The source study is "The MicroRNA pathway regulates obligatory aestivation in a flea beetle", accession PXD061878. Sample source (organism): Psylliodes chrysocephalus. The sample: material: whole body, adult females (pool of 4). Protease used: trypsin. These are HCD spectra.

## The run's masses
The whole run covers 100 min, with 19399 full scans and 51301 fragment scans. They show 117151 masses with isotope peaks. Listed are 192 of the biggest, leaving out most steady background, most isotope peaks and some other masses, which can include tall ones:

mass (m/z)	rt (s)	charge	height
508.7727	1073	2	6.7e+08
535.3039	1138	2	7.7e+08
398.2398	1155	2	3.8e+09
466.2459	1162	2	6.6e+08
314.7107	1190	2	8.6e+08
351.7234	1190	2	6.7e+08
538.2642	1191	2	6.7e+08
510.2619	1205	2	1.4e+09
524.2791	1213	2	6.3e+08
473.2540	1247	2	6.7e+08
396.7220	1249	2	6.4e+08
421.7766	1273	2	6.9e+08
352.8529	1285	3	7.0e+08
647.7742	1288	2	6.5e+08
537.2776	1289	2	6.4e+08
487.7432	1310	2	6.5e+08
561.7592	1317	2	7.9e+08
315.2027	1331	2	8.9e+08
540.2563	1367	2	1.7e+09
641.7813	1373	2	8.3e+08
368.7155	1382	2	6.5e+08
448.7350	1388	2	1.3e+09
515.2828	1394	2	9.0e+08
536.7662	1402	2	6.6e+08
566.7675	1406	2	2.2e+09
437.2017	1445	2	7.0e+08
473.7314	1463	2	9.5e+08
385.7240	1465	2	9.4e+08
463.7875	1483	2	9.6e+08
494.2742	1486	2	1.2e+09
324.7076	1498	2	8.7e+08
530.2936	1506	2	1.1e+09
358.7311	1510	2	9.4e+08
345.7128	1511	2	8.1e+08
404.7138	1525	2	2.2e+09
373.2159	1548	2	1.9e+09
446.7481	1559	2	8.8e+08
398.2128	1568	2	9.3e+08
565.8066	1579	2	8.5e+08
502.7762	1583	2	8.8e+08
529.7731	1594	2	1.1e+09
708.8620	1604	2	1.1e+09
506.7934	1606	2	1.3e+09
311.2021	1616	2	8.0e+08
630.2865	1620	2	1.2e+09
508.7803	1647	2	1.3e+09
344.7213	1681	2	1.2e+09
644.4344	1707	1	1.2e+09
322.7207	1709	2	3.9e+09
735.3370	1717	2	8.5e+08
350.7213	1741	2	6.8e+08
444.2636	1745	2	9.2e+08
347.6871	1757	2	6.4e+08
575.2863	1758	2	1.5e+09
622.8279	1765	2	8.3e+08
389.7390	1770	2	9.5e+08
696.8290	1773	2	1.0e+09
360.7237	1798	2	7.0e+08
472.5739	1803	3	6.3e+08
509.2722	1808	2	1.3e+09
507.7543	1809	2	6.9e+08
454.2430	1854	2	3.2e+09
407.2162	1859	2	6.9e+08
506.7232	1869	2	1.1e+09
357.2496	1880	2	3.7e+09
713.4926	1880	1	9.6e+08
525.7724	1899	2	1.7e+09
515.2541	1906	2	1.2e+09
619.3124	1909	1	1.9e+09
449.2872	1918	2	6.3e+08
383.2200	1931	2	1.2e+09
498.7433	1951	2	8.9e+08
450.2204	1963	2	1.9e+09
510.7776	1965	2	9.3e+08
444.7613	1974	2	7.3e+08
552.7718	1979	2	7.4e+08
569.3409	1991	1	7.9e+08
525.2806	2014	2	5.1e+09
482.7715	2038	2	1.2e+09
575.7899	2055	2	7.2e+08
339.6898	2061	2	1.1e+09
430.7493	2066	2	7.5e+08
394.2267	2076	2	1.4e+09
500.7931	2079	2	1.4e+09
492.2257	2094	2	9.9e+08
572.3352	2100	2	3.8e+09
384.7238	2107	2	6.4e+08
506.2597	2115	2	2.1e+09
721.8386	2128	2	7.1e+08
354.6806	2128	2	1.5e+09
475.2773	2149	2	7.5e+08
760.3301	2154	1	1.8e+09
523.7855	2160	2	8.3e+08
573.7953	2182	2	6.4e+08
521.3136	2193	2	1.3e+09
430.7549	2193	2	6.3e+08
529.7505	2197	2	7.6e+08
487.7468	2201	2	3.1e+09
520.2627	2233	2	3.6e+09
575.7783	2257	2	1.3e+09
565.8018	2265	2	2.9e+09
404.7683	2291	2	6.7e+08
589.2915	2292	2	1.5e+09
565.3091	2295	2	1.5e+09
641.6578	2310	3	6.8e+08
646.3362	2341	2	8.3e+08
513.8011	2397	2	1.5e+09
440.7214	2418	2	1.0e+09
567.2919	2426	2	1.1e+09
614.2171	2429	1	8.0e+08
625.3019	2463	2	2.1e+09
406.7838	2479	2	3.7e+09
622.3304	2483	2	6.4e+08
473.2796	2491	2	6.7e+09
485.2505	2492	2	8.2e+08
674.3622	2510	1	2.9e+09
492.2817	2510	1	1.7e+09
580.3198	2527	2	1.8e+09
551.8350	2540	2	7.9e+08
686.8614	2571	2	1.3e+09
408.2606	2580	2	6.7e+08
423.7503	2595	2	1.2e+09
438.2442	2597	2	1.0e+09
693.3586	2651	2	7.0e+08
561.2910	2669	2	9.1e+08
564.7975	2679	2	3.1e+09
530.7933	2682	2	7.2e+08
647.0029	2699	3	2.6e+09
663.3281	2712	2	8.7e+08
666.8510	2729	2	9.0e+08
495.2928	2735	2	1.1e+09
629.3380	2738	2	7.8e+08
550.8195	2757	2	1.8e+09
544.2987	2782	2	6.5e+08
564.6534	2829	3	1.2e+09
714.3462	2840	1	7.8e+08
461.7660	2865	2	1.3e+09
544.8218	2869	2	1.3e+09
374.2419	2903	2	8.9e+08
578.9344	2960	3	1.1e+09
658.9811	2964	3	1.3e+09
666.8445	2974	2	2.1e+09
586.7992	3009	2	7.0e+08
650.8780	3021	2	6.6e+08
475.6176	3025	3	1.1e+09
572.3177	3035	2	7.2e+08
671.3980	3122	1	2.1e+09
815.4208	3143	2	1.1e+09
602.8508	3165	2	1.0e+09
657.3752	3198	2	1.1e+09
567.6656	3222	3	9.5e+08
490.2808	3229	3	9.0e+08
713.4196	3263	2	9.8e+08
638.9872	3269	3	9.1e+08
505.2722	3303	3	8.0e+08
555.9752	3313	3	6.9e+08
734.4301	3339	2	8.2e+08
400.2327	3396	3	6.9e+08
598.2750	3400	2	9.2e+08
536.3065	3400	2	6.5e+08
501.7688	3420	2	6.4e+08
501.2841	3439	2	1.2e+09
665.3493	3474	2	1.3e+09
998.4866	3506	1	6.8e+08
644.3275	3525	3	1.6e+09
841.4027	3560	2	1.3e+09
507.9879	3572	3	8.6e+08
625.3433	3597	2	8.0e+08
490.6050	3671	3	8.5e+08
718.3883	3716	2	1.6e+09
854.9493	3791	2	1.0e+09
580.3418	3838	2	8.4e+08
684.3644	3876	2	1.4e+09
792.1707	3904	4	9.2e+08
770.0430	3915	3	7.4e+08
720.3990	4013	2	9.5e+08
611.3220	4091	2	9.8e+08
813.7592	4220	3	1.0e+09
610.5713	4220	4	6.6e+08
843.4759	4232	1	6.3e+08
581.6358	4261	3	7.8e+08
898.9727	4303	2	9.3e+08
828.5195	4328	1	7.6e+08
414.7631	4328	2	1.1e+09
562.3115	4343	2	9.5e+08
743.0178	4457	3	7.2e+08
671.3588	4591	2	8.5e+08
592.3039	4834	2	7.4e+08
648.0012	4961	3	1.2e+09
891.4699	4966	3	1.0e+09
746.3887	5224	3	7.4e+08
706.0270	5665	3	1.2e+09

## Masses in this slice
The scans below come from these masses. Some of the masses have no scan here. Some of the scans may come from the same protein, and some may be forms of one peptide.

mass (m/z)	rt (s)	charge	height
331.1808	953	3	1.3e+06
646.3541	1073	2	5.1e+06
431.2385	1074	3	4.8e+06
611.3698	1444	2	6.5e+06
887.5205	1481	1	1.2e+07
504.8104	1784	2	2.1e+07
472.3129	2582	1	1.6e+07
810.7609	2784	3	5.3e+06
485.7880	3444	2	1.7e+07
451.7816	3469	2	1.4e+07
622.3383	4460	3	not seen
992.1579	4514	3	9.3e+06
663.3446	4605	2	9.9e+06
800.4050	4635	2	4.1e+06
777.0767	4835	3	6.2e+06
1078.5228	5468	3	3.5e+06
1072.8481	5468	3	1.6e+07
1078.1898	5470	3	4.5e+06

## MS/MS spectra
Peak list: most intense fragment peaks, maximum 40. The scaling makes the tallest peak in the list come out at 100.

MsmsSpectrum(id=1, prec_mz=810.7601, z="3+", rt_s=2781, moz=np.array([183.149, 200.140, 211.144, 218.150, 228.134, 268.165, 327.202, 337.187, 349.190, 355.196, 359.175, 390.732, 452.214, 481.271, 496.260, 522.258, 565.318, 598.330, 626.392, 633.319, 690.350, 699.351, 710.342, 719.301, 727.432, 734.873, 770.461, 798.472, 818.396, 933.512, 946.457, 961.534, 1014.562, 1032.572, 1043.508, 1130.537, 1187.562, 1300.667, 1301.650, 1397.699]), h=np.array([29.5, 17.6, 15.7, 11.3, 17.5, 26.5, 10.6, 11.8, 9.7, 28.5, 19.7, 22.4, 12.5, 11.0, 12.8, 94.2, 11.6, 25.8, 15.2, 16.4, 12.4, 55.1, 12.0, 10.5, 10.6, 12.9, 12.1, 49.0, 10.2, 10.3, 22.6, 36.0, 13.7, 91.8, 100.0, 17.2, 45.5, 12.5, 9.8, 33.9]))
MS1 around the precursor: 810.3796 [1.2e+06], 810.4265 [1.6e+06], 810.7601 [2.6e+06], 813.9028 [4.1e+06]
First choice: unknown

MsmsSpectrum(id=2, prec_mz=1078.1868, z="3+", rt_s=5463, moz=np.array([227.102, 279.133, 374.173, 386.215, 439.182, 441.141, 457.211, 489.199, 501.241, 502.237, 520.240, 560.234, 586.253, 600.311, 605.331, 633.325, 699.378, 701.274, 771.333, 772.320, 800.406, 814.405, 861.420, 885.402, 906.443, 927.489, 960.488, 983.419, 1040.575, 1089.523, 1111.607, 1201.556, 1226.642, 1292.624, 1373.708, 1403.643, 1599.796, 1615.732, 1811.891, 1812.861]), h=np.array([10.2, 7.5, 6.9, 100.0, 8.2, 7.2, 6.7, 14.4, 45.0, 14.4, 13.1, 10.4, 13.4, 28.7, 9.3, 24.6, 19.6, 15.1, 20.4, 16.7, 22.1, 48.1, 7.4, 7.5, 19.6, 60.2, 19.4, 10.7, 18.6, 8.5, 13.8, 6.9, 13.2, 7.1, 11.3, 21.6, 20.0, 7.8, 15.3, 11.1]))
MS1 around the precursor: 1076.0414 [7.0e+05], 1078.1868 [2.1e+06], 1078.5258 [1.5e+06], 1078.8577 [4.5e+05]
First choice: ALGYDLPMVEEGQP(ox)DPEFDAILDVVDPNR as its M+2 isotope 50% / ALGYDLPM(ox)VEEGQPDPEFDAILDVVDPNR as its M+2 isotope 50%
Too few site-determining ions to place the modification firmly.
Annotation (top candidate): 386.215 is y3 | 501.241 is y4 | 600.311 is y5 | 699.378 is y6 | 814.405 is y7 | 927.489 is y8 | 1040.575 is y9 | 1111.607 is y10 | 1226.642 is y11 | 1373.708 is y12 | 1599.796 is y14 | 800.406 is y14²⁺ | 520.240 is b5 | 633.325 is b6 | 861.420 is b8 | 960.488 is b9 | 1089.523 is b10 | 1403.643 is b13 | 605.331 is a6 | 227.102 is PE internal | 374.173 is PEF internal | 457.211 is DLPM internal | 489.199 is MVEE internal | 560.234 is PEFDA internal | 586.253 is PMVEE internal

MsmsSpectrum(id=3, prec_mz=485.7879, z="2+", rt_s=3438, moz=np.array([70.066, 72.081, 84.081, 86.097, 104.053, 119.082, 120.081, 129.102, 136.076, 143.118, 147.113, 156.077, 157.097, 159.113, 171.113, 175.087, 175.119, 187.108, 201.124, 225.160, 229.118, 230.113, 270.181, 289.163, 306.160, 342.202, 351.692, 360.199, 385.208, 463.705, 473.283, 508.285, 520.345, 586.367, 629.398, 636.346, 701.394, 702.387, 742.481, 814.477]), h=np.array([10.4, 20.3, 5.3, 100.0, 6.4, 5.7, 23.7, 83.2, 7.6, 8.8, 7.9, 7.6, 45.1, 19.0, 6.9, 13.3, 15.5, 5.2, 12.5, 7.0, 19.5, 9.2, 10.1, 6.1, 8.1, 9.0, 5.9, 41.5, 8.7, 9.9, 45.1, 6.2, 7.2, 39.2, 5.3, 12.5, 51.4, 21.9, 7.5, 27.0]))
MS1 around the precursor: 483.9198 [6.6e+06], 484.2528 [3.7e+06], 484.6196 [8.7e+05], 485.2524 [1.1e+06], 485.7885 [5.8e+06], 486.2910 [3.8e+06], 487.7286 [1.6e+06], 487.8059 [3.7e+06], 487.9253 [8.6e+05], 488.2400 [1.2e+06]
First choice: GVLDLLANR 99%
Annotation: 175.119 is y1 | 289.163 is y2 | 360.199 is y3 | 473.283 is y4 | 586.367 is y5 | 701.394 is y6 | 814.477 is y7 | 157.097 is b2 | 270.181 is b3 | 385.208 is b4 | 129.102 is a2 | 201.124 is LD-CO internal | 229.118 is LD internal | 342.202 is LDL internal | 72.081 is V immonium | 86.097 is L/I immonium

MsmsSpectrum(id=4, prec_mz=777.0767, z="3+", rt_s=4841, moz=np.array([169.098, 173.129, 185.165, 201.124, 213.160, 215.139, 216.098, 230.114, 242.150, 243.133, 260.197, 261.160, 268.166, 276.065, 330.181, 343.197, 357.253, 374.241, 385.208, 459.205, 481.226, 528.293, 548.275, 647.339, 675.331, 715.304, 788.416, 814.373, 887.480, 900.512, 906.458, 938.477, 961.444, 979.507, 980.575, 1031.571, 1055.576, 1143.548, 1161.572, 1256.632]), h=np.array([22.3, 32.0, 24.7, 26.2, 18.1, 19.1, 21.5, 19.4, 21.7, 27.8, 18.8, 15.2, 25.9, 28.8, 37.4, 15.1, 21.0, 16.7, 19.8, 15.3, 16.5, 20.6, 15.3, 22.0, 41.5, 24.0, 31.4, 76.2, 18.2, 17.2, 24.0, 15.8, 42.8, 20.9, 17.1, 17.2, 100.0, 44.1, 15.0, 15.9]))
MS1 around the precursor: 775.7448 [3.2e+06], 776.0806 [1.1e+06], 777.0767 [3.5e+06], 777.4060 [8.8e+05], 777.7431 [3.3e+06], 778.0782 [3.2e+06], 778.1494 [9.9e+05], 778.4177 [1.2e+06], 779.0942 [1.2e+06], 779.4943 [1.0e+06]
First choice: KLDLDLTTYSSLEESFLNKL 60%
Annotation: 260.197 is y2 | 374.241 is y3 | 979.507 is y8 | 900.512 is b8

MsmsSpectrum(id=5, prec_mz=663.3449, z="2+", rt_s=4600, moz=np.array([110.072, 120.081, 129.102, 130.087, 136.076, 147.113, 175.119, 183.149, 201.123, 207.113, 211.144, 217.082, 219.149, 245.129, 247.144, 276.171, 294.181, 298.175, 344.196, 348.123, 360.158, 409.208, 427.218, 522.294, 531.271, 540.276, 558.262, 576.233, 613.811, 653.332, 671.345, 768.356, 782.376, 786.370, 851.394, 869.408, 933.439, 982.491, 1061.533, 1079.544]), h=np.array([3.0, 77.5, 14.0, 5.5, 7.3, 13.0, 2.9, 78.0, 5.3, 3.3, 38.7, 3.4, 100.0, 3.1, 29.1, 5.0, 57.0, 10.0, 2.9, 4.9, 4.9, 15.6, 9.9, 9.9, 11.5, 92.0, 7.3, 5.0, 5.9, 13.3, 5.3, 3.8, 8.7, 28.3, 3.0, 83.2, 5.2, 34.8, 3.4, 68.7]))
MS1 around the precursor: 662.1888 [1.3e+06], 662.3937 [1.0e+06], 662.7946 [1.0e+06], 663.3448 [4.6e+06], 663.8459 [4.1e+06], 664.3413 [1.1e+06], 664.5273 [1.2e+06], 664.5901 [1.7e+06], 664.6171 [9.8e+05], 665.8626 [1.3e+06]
First choice: VFPLSEMLDFK 99%
Annotation: 147.113 is y1 | 294.181 is y2 | 409.208 is y3 | 522.294 is y4 | 653.332 is y5 | 782.376 is y6 | 869.408 is y7 | 982.491 is y8 | 1079.544 is y9 | 540.276 is y9²⁺ | 613.811 is y10²⁺ | 247.144 is b2 | 344.196 is b3 | 129.102 is y1-H2O | 130.087 is y1-NH3 | 276.171 is y2-H2O | 851.394 is y7-H2O | 1061.533 is y9-H2O | 531.271 is y9-H2O²⁺ | 219.149 is a2 | 183.149 is PL-CO internal | 201.123 is LS internal | 211.144 is PL internal | 217.082 is SE internal | 245.129 is FP internal | 298.175 is PLS internal | 348.123 is SEM internal | 360.158 is MLD internal | 427.218 is PLSE internal | 558.262 is PLSEM internal | 671.345 is PLSEML internal | 120.081 is F immonium

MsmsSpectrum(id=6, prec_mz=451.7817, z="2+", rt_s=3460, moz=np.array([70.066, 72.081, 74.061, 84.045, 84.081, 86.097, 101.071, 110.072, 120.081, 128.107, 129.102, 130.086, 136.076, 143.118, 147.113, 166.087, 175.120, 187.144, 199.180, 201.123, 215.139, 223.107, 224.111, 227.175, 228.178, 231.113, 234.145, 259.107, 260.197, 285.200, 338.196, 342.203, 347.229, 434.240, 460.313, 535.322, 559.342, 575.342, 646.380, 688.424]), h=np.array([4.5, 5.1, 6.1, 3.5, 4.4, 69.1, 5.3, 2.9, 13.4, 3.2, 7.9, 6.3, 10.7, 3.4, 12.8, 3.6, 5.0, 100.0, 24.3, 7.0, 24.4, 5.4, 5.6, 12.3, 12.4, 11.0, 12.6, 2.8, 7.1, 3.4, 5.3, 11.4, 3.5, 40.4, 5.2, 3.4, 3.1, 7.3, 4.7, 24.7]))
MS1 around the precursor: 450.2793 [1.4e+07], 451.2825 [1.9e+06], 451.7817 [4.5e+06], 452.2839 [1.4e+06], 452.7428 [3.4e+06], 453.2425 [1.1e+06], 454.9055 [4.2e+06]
First choice: TLLDLISK 99%
Annotation: 147.113 is y1 | 234.145 is y2 | 347.229 is y3 | 460.313 is y4 | 575.342 is y5 | 688.424 is y6 | 215.139 is b2 | 129.102 is y1-H2O | 130.086 is y1-NH3 | 74.061 is a1 | 187.144 is a2 | 199.180 is LL-CO internal | 201.123 is IS internal | 227.175 is LL internal | 342.203 is LLD internal | 84.081 is K-NH3 immonium | 86.097 is L/I immonium

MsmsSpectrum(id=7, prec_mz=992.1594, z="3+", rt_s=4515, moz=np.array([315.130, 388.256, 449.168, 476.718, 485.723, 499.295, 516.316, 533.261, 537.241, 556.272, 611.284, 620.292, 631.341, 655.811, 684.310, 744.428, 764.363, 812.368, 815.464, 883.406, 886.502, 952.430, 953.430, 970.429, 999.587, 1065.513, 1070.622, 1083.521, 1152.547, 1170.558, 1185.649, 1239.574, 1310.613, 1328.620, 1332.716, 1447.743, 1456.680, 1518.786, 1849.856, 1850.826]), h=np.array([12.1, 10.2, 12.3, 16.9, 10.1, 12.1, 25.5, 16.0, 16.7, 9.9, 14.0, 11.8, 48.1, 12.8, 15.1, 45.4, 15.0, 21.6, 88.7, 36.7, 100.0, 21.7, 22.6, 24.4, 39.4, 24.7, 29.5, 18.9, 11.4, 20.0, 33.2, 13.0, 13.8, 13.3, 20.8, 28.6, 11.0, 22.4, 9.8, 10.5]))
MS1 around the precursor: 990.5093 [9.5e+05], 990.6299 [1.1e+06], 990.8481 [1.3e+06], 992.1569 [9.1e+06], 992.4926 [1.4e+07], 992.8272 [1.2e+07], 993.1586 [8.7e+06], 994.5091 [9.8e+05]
First choice: EAHAQFQASLSSAQADFDALAALDQQIK 99%
Annotation: 388.256 is y3 | 516.316 is y4 | 631.341 is y5 | 744.428 is y6 | 815.464 is y7 | 886.502 is y8 | 999.587 is y9 | 1070.622 is y10 | 1185.649 is y11 | 1332.716 is y12 | 1447.743 is y13 | 1518.786 is y14 | 537.241 is b5 | 684.310 is b6 | 812.368 is b7 | 883.406 is b8 | 970.429 is b9 | 485.723 is b9²⁺ | 1083.521 is b10 | 1170.558 is b11 | 1328.620 is b13 | 1456.680 is b14 | 764.363 is b15²⁺ | 952.430 is b9-H2O | 476.718 is b9-H2O²⁺ | 1065.513 is b10-H2O | 533.261 is b10-H2O²⁺ | 1152.547 is b11-H2O | 1239.574 is b12-H2O | 620.292 is b12-H2O²⁺ | 1310.613 is b13-H2O | 655.811 is b13-H2O²⁺ | 315.130 is QAD internal | 449.168 is ADFD internal | 953.430 is b9-H2O+i

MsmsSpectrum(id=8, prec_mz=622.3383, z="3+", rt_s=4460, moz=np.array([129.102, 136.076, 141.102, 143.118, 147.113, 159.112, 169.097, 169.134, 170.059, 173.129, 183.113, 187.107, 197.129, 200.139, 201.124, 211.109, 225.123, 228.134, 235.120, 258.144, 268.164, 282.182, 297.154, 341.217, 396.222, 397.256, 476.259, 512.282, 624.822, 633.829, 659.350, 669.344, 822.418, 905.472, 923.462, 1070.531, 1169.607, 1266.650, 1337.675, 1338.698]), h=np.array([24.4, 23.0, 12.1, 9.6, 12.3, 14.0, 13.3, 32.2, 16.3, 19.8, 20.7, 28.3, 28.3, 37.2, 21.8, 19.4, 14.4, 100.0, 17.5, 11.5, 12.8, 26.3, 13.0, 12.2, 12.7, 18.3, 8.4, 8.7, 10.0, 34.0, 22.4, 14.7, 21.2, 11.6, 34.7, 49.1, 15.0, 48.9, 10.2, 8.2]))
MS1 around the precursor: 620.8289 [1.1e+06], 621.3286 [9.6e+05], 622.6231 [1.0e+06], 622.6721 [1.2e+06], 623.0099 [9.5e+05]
First choice: INLSVAPVFTYFDHLK as its M+1 isotope 99%
Annotation: 147.113 is y1 | 397.256 is y3 | 512.282 is y4 | 659.350 is y5 | 822.418 is y6 | 923.462 is y7 | 1070.531 is y8 | 1169.607 is y9 | 1266.650 is y10 | 633.829 is y10²⁺ | 1337.675 is y11 | 669.344 is y11²⁺ | 228.134 is b2 | 341.217 is b3 | 129.102 is y1-H2O | 624.822 is y10-H2O²⁺ | 211.109 is b2-NH3 | 200.139 is a2 | 141.102 is AP-CO internal | 159.112 is SV-CO internal | 169.097 is AP internal | 169.134 is PV-CO internal | 173.129 is LS-CO internal | 183.113 is LS-H2O internal | 187.107 is SV internal | 197.129 is PV internal | 201.124 is LS internal | 258.144 is SVA internal | 268.164 is VAP internal | 136.076 is Y immonium

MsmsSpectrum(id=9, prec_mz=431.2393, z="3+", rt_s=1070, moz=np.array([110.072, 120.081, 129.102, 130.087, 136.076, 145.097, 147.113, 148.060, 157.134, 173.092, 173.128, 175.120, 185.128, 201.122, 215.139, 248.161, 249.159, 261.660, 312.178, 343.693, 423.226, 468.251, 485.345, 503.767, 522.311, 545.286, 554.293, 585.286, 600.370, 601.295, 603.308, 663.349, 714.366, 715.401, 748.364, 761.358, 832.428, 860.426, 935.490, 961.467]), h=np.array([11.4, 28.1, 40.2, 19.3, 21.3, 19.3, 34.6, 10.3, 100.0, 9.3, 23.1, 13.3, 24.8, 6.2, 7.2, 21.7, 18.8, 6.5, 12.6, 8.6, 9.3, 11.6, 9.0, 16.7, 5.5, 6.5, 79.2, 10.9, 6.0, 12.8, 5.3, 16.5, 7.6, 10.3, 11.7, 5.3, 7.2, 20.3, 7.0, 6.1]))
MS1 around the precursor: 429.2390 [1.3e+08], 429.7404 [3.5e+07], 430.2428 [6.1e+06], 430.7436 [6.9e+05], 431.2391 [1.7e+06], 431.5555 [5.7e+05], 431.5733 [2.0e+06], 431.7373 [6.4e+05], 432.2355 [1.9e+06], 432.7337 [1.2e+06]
First choice: AITAGDRPYVTK 90%
Annotation: 147.113 is y1 | 248.161 is y2 | 935.490 is y8 | 468.251 is y8²⁺ | 503.767 is y9²⁺ | 554.293 is y10²⁺ | 185.128 is b2 | 129.102 is y1-H2O | 130.087 is y1-NH3 | 545.286 is y10-H2O²⁺ | 157.134 is a2 | 145.097 is TA-CO internal | 173.092 is TA internal | 173.128 is VT-CO internal | 201.122 is VT internal | 215.139 is IT internal | 136.076 is Y immonium

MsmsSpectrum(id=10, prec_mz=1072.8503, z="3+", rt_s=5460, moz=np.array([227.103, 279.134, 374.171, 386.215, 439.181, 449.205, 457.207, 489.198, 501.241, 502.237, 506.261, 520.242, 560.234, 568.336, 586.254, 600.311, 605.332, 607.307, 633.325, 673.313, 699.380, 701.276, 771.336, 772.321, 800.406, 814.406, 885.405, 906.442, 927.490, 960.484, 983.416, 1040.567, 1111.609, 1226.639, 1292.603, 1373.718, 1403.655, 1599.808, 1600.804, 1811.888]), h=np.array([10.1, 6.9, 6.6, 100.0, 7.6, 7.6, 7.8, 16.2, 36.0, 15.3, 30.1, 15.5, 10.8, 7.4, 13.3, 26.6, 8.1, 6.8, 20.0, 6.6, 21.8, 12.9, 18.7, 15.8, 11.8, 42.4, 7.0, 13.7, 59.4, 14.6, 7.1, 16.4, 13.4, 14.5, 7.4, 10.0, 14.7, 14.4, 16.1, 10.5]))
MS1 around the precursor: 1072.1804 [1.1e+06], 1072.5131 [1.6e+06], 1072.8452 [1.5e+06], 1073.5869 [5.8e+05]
First choice: ALGYDLPMVEEGQPDPEFDAILDVVDPNR as its M+2 isotope 99%
Annotation: 386.215 is y3 | 501.241 is y4 | 600.311 is y5 | 699.380 is y6 | 814.406 is y7 | 927.490 is y8 | 1040.567 is y9 | 1111.609 is y10 | 1226.639 is y11 | 1373.718 is y12 | 1599.808 is y14 | 800.406 is y14²⁺ | 1811.888 is y16 | 906.442 is y16²⁺ | 520.242 is b5 | 633.325 is b6 | 960.484 is b9 | 1403.655 is b13 | 605.332 is a6 | 227.103 is PE internal | 374.171 is PEF internal | 439.181 is PDPE internal | 449.205 is LGYD internal | 489.198 is MVEE internal | 560.234 is PEFDA internal | 586.254 is PMVEE internal | 701.276 is PDPEFD internal | 1600.804 is y14+i

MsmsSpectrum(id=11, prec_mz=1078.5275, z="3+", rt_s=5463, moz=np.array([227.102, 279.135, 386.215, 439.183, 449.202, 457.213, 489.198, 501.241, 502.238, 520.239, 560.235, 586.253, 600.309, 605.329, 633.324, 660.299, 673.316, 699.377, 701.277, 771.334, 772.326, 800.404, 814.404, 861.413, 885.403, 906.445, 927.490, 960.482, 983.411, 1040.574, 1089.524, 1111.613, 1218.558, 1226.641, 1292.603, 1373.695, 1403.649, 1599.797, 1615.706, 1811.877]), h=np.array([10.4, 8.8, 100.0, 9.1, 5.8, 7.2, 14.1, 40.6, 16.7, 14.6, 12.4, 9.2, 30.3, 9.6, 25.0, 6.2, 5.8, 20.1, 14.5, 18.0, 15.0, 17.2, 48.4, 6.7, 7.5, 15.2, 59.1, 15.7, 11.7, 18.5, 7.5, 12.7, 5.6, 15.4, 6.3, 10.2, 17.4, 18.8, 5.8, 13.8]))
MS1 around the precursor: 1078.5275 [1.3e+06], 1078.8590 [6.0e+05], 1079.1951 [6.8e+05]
First choice: ALGYDLPMVEEGQP(ox)DPEFDAILDVVDPNR as its M+3 isotope 65% / ALGYDLPM(ox)VEEGQPDPEFDAILDVVDPNR as its M+3 isotope 20%
Too few site-determining ions to place the modification firmly.
Annotation (top candidate): 386.215 is y3 | 501.241 is y4 | 600.309 is y5 | 699.377 is y6 | 814.404 is y7 | 927.490 is y8 | 1040.574 is y9 | 1111.613 is y10 | 1226.641 is y11 | 1373.695 is y12 | 1599.797 is y14 | 800.404 is y14²⁺ | 520.239 is b5 | 633.324 is b6 | 861.413 is b8 | 960.482 is b9 | 1089.524 is b10 | 1218.558 is b11 | 1403.649 is b13 | 605.329 is a6 | 227.102 is PE internal | 449.202 is LGYD internal | 457.213 is DLPM internal | 489.198 is MVEE internal | 560.235 is PEFDA internal | 586.253 is PMVEE internal | 673.316 is PEFDAI internal

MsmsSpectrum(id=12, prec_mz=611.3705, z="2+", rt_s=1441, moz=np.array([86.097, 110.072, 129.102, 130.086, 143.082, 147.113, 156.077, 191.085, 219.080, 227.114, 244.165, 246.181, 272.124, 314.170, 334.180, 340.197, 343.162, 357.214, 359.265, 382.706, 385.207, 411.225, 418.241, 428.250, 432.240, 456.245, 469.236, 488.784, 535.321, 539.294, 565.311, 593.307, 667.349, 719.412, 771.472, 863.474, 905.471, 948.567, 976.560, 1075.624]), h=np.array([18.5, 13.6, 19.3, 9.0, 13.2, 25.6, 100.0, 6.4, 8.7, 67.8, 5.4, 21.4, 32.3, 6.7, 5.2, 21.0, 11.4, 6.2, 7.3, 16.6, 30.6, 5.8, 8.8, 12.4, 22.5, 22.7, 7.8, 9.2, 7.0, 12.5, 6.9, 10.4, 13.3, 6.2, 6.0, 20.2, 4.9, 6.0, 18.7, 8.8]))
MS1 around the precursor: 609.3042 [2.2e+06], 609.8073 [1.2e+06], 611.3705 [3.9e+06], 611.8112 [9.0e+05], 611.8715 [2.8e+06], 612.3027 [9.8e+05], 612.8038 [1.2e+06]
First choice: GRLPDQPVIVK 99%
Annotation: 147.113 is y1 | 246.181 is y2 | 359.265 is y3 | 539.294 is b5 | 667.349 is b6 | 334.180 is b6²⁺ | 382.706 is b7²⁺ | 863.474 is b8 | 432.240 is b8²⁺ | 976.560 is b9 | 488.784 is b9²⁺ | 1075.624 is b10 | 129.102 is y1-H2O | 130.086 is y1-NH3 | 948.567 is a9 | 86.097 is L/I immonium

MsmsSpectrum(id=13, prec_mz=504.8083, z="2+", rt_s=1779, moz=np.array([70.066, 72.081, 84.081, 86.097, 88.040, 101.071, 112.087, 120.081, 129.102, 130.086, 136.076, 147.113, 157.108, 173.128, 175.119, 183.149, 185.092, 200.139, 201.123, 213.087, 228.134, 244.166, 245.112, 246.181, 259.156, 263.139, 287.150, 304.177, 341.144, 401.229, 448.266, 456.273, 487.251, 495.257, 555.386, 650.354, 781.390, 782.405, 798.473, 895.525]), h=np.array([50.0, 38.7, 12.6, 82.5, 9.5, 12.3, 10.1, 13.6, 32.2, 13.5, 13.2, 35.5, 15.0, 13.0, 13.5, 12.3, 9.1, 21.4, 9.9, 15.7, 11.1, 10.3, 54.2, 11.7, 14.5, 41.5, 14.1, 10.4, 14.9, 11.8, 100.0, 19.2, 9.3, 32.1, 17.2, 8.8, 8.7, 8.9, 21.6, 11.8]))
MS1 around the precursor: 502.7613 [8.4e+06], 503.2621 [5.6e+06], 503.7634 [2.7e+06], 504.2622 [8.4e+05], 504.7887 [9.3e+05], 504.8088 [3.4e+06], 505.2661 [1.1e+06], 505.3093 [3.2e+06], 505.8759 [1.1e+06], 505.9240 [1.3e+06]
Compared with scan 12, this peptide measures about 213.12 Da lighter. The peaks in common include that scan's y1 and y2. Shifted by that mass: scan 12's b8 to 650.354 (b6 here).
First choice: LPDQPVIVK 99%
Annotation: 147.113 is y1 | 246.181 is y2 | 555.386 is y5 | 798.473 is y7 | 895.525 is y8 | 448.266 is y8²⁺ | 650.354 is b6 | 129.102 is y1-H2O | 130.086 is y1-NH3 | 183.149 is a2 | 185.092 is PD-CO internal | 213.087 is PD internal | 341.144 is PDQ internal | 70.066 is P immonium | 72.081 is V immonium | 84.081 is K-NH3 immonium | 86.097 is L/I immonium | 88.040 is D immonium | 101.071 is Q immonium

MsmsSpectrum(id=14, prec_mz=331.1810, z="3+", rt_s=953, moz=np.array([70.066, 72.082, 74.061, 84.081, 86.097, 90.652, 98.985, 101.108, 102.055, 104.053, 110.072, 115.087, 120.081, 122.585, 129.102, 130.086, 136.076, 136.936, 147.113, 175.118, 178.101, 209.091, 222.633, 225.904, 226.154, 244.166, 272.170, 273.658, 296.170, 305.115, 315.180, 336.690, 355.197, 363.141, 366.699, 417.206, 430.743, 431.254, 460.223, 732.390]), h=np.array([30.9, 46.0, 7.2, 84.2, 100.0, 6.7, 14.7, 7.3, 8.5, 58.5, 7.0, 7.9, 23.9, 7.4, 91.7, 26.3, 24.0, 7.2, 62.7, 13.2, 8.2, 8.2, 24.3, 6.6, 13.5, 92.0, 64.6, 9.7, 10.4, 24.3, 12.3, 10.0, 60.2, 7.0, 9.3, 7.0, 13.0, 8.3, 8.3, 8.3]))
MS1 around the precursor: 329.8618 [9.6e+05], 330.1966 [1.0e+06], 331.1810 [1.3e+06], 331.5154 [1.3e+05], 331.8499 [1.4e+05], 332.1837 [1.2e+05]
First choice: MKPYVEPK 65%
Annotation: 147.113 is y1 | 74.061 is y1²⁺ | 244.166 is y2 | 122.585 is y2²⁺ | 732.390 is y6 | 366.699 is y6²⁺ | 430.743 is y7²⁺ | 129.102 is y1-H2O | 130.086 is y1-NH3 | 226.154 is y2-H2O | 355.197 is y3-H2O | 178.101 is y3-H2O²⁺ | 70.066 is P immonium | 72.082 is V immonium | 84.081 is K-NH3 immonium | 101.108 is K immonium | 102.055 is E immonium | 104.053 is M immonium | 136.076 is Y immonium

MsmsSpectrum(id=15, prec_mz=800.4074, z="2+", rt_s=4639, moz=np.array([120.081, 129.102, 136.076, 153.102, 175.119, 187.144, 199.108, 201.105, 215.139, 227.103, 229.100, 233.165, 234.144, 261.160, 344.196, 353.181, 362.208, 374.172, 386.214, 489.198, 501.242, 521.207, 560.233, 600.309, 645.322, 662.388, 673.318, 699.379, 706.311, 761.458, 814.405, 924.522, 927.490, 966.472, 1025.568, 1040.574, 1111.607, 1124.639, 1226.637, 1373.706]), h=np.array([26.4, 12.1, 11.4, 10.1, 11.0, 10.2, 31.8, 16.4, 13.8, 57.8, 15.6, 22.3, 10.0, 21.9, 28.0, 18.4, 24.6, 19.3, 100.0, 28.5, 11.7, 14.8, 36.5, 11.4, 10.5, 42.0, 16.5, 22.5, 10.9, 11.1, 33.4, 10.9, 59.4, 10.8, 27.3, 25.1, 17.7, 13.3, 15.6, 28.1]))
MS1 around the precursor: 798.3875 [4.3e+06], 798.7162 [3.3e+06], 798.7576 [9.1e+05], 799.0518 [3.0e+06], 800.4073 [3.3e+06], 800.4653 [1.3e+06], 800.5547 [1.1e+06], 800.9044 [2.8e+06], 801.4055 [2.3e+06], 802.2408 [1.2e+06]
First choice: PEFDAILDVVDPNR 99%
Annotation: 175.119 is y1 | 386.214 is y3 | 501.242 is y4 | 600.309 is y5 | 699.379 is y6 | 814.405 is y7 | 927.490 is y8 | 1040.574 is y9 | 1111.607 is y10 | 1226.637 is y11 | 1373.706 is y12 | 227.103 is b2 | 374.172 is b3 | 489.198 is b4 | 560.233 is b5 | 673.318 is b6 | 199.108 is a2 | 645.322 is a6 | 120.081 is F immonium

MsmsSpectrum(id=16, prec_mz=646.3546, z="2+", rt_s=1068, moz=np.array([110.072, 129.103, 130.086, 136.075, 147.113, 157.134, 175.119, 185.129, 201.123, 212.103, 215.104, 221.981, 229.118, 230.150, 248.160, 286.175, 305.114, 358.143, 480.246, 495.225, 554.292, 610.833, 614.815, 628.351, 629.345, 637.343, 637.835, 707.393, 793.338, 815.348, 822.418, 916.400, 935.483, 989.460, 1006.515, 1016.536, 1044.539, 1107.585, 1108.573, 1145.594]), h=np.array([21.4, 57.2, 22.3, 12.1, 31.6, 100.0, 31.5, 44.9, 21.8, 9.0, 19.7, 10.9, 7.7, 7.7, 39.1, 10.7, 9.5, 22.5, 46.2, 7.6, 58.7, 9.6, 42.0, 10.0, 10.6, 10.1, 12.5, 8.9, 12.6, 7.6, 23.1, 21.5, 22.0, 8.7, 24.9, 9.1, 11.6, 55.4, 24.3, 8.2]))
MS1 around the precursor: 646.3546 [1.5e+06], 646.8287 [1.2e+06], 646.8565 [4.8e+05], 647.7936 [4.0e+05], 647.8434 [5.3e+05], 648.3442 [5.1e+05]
The same neutral mass as scan 9, in a different charge state and at about the same time. Shared peaks include scan 9's b2, y1, y2, y8 and y10²⁺.
First choice: AITAGDRPYVTK 99%
Annotation: 147.113 is y1 | 248.160 is y2 | 935.483 is y8 | 1107.585 is y10 | 554.292 is y10²⁺ | 610.833 is y11²⁺ | 185.129 is b2 | 286.175 is b3 | 1044.539 is b10 | 1145.594 is b11 | 129.103 is y1-H2O | 130.086 is y1-NH3 | 230.150 is y2-H2O | 157.134 is a2 | 637.343 is precursor-H2O²⁺ | 637.835 is precursor-NH3²⁺ | 201.123 is VT internal | 136.075 is Y immonium

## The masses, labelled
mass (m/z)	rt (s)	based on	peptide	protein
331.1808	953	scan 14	MKPYVEPK (uncertain)	Spectrin alpha chain (A0A9P0G8J2), if the peptide is right
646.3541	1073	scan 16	AITAGDRPYVTK	Spectrin alpha chain (A0A9P0G8J2)
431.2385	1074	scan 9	AITAGDRPYVTK	Spectrin alpha chain (A0A9P0G8J2)
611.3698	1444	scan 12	GRLPDQPVIVK	Large ribosomal subunit protein uL15 (A0A9P0CMT3)
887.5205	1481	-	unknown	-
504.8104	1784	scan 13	LPDQPVIVK	Large ribosomal subunit protein uL15 (A0A9P0CMT3)
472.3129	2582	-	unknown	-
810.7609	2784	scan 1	unknown	-
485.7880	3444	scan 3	GVLDLLANR	Peptidase M16C associated domain-containing protein (A0A9P0CYU9)
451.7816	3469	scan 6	TLLDLISK	Peptidase M16C associated domain-containing protein (A0A9P0CYU9)
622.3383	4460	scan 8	INLSVAPVFTYFDHLK as its M+1 isotope	Peptidase M16C associated domain-containing protein (A0A9P0CYU9)
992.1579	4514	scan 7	EAHAQFQASLSSAQADFDALAALDQQIK	Spectrin alpha chain (A0A9P0G8J2)
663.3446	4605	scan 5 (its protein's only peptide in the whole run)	VFPLSEMLDFK	Novel acetylcholine receptor chaperone (A0A9P0CSH1) (rests on one peptide)
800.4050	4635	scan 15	PEFDAILDVVDPNR	Spectrin alpha chain (A0A9P0G8J2)
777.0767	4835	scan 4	KLDLDLTTYSSLEESFLNKL (uncertain)	Peptidase M16C associated domain-containing protein (A0A9P0CYU9), if the peptide is right
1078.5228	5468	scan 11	ALGYDLPMVEEGQP(ox)DPEFDAILDVVDPNR as its M+3 isotope (site uncertain)	Spectrin alpha chain (A0A9P0G8J2)
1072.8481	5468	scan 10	ALGYDLPMVEEGQPDPEFDAILDVVDPNR as its M+2 isotope	Spectrin alpha chain (A0A9P0G8J2)
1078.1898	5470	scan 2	ALGYDLPMVEEGQP(ox)DPEFDAILDVVDPNR as its M+2 isotope (site uncertain)	Spectrin alpha chain (A0A9P0G8J2)

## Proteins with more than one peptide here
- Scans 2, 7, 9, 10, 11, 15 and 16: 4 peptides of Spectrin alpha chain (PSYICH_LOCUS6512, A0A9P0G8J2). These scans cover residues 2079-2106, 2296-2324 and 2357-2368 of its 2415 residues. Scan 14 may belong here too.
- Scans 3, 6 and 8: 3 peptides of Peptidase M16C associated domain-containing protein (PSYICH_LOCUS8755, A0A9P0CYU9). These scans cover residues 86-94, 546-561 and 950-957 of its 1019 residues. Scan 4 may belong here too.
- Scans 12 and 13: 2 peptides of Large ribosomal subunit protein uL15 (PSYICH_LOCUS5998, A0A9P0CMT3). These scans cover residues 78-88 of its 111 residues.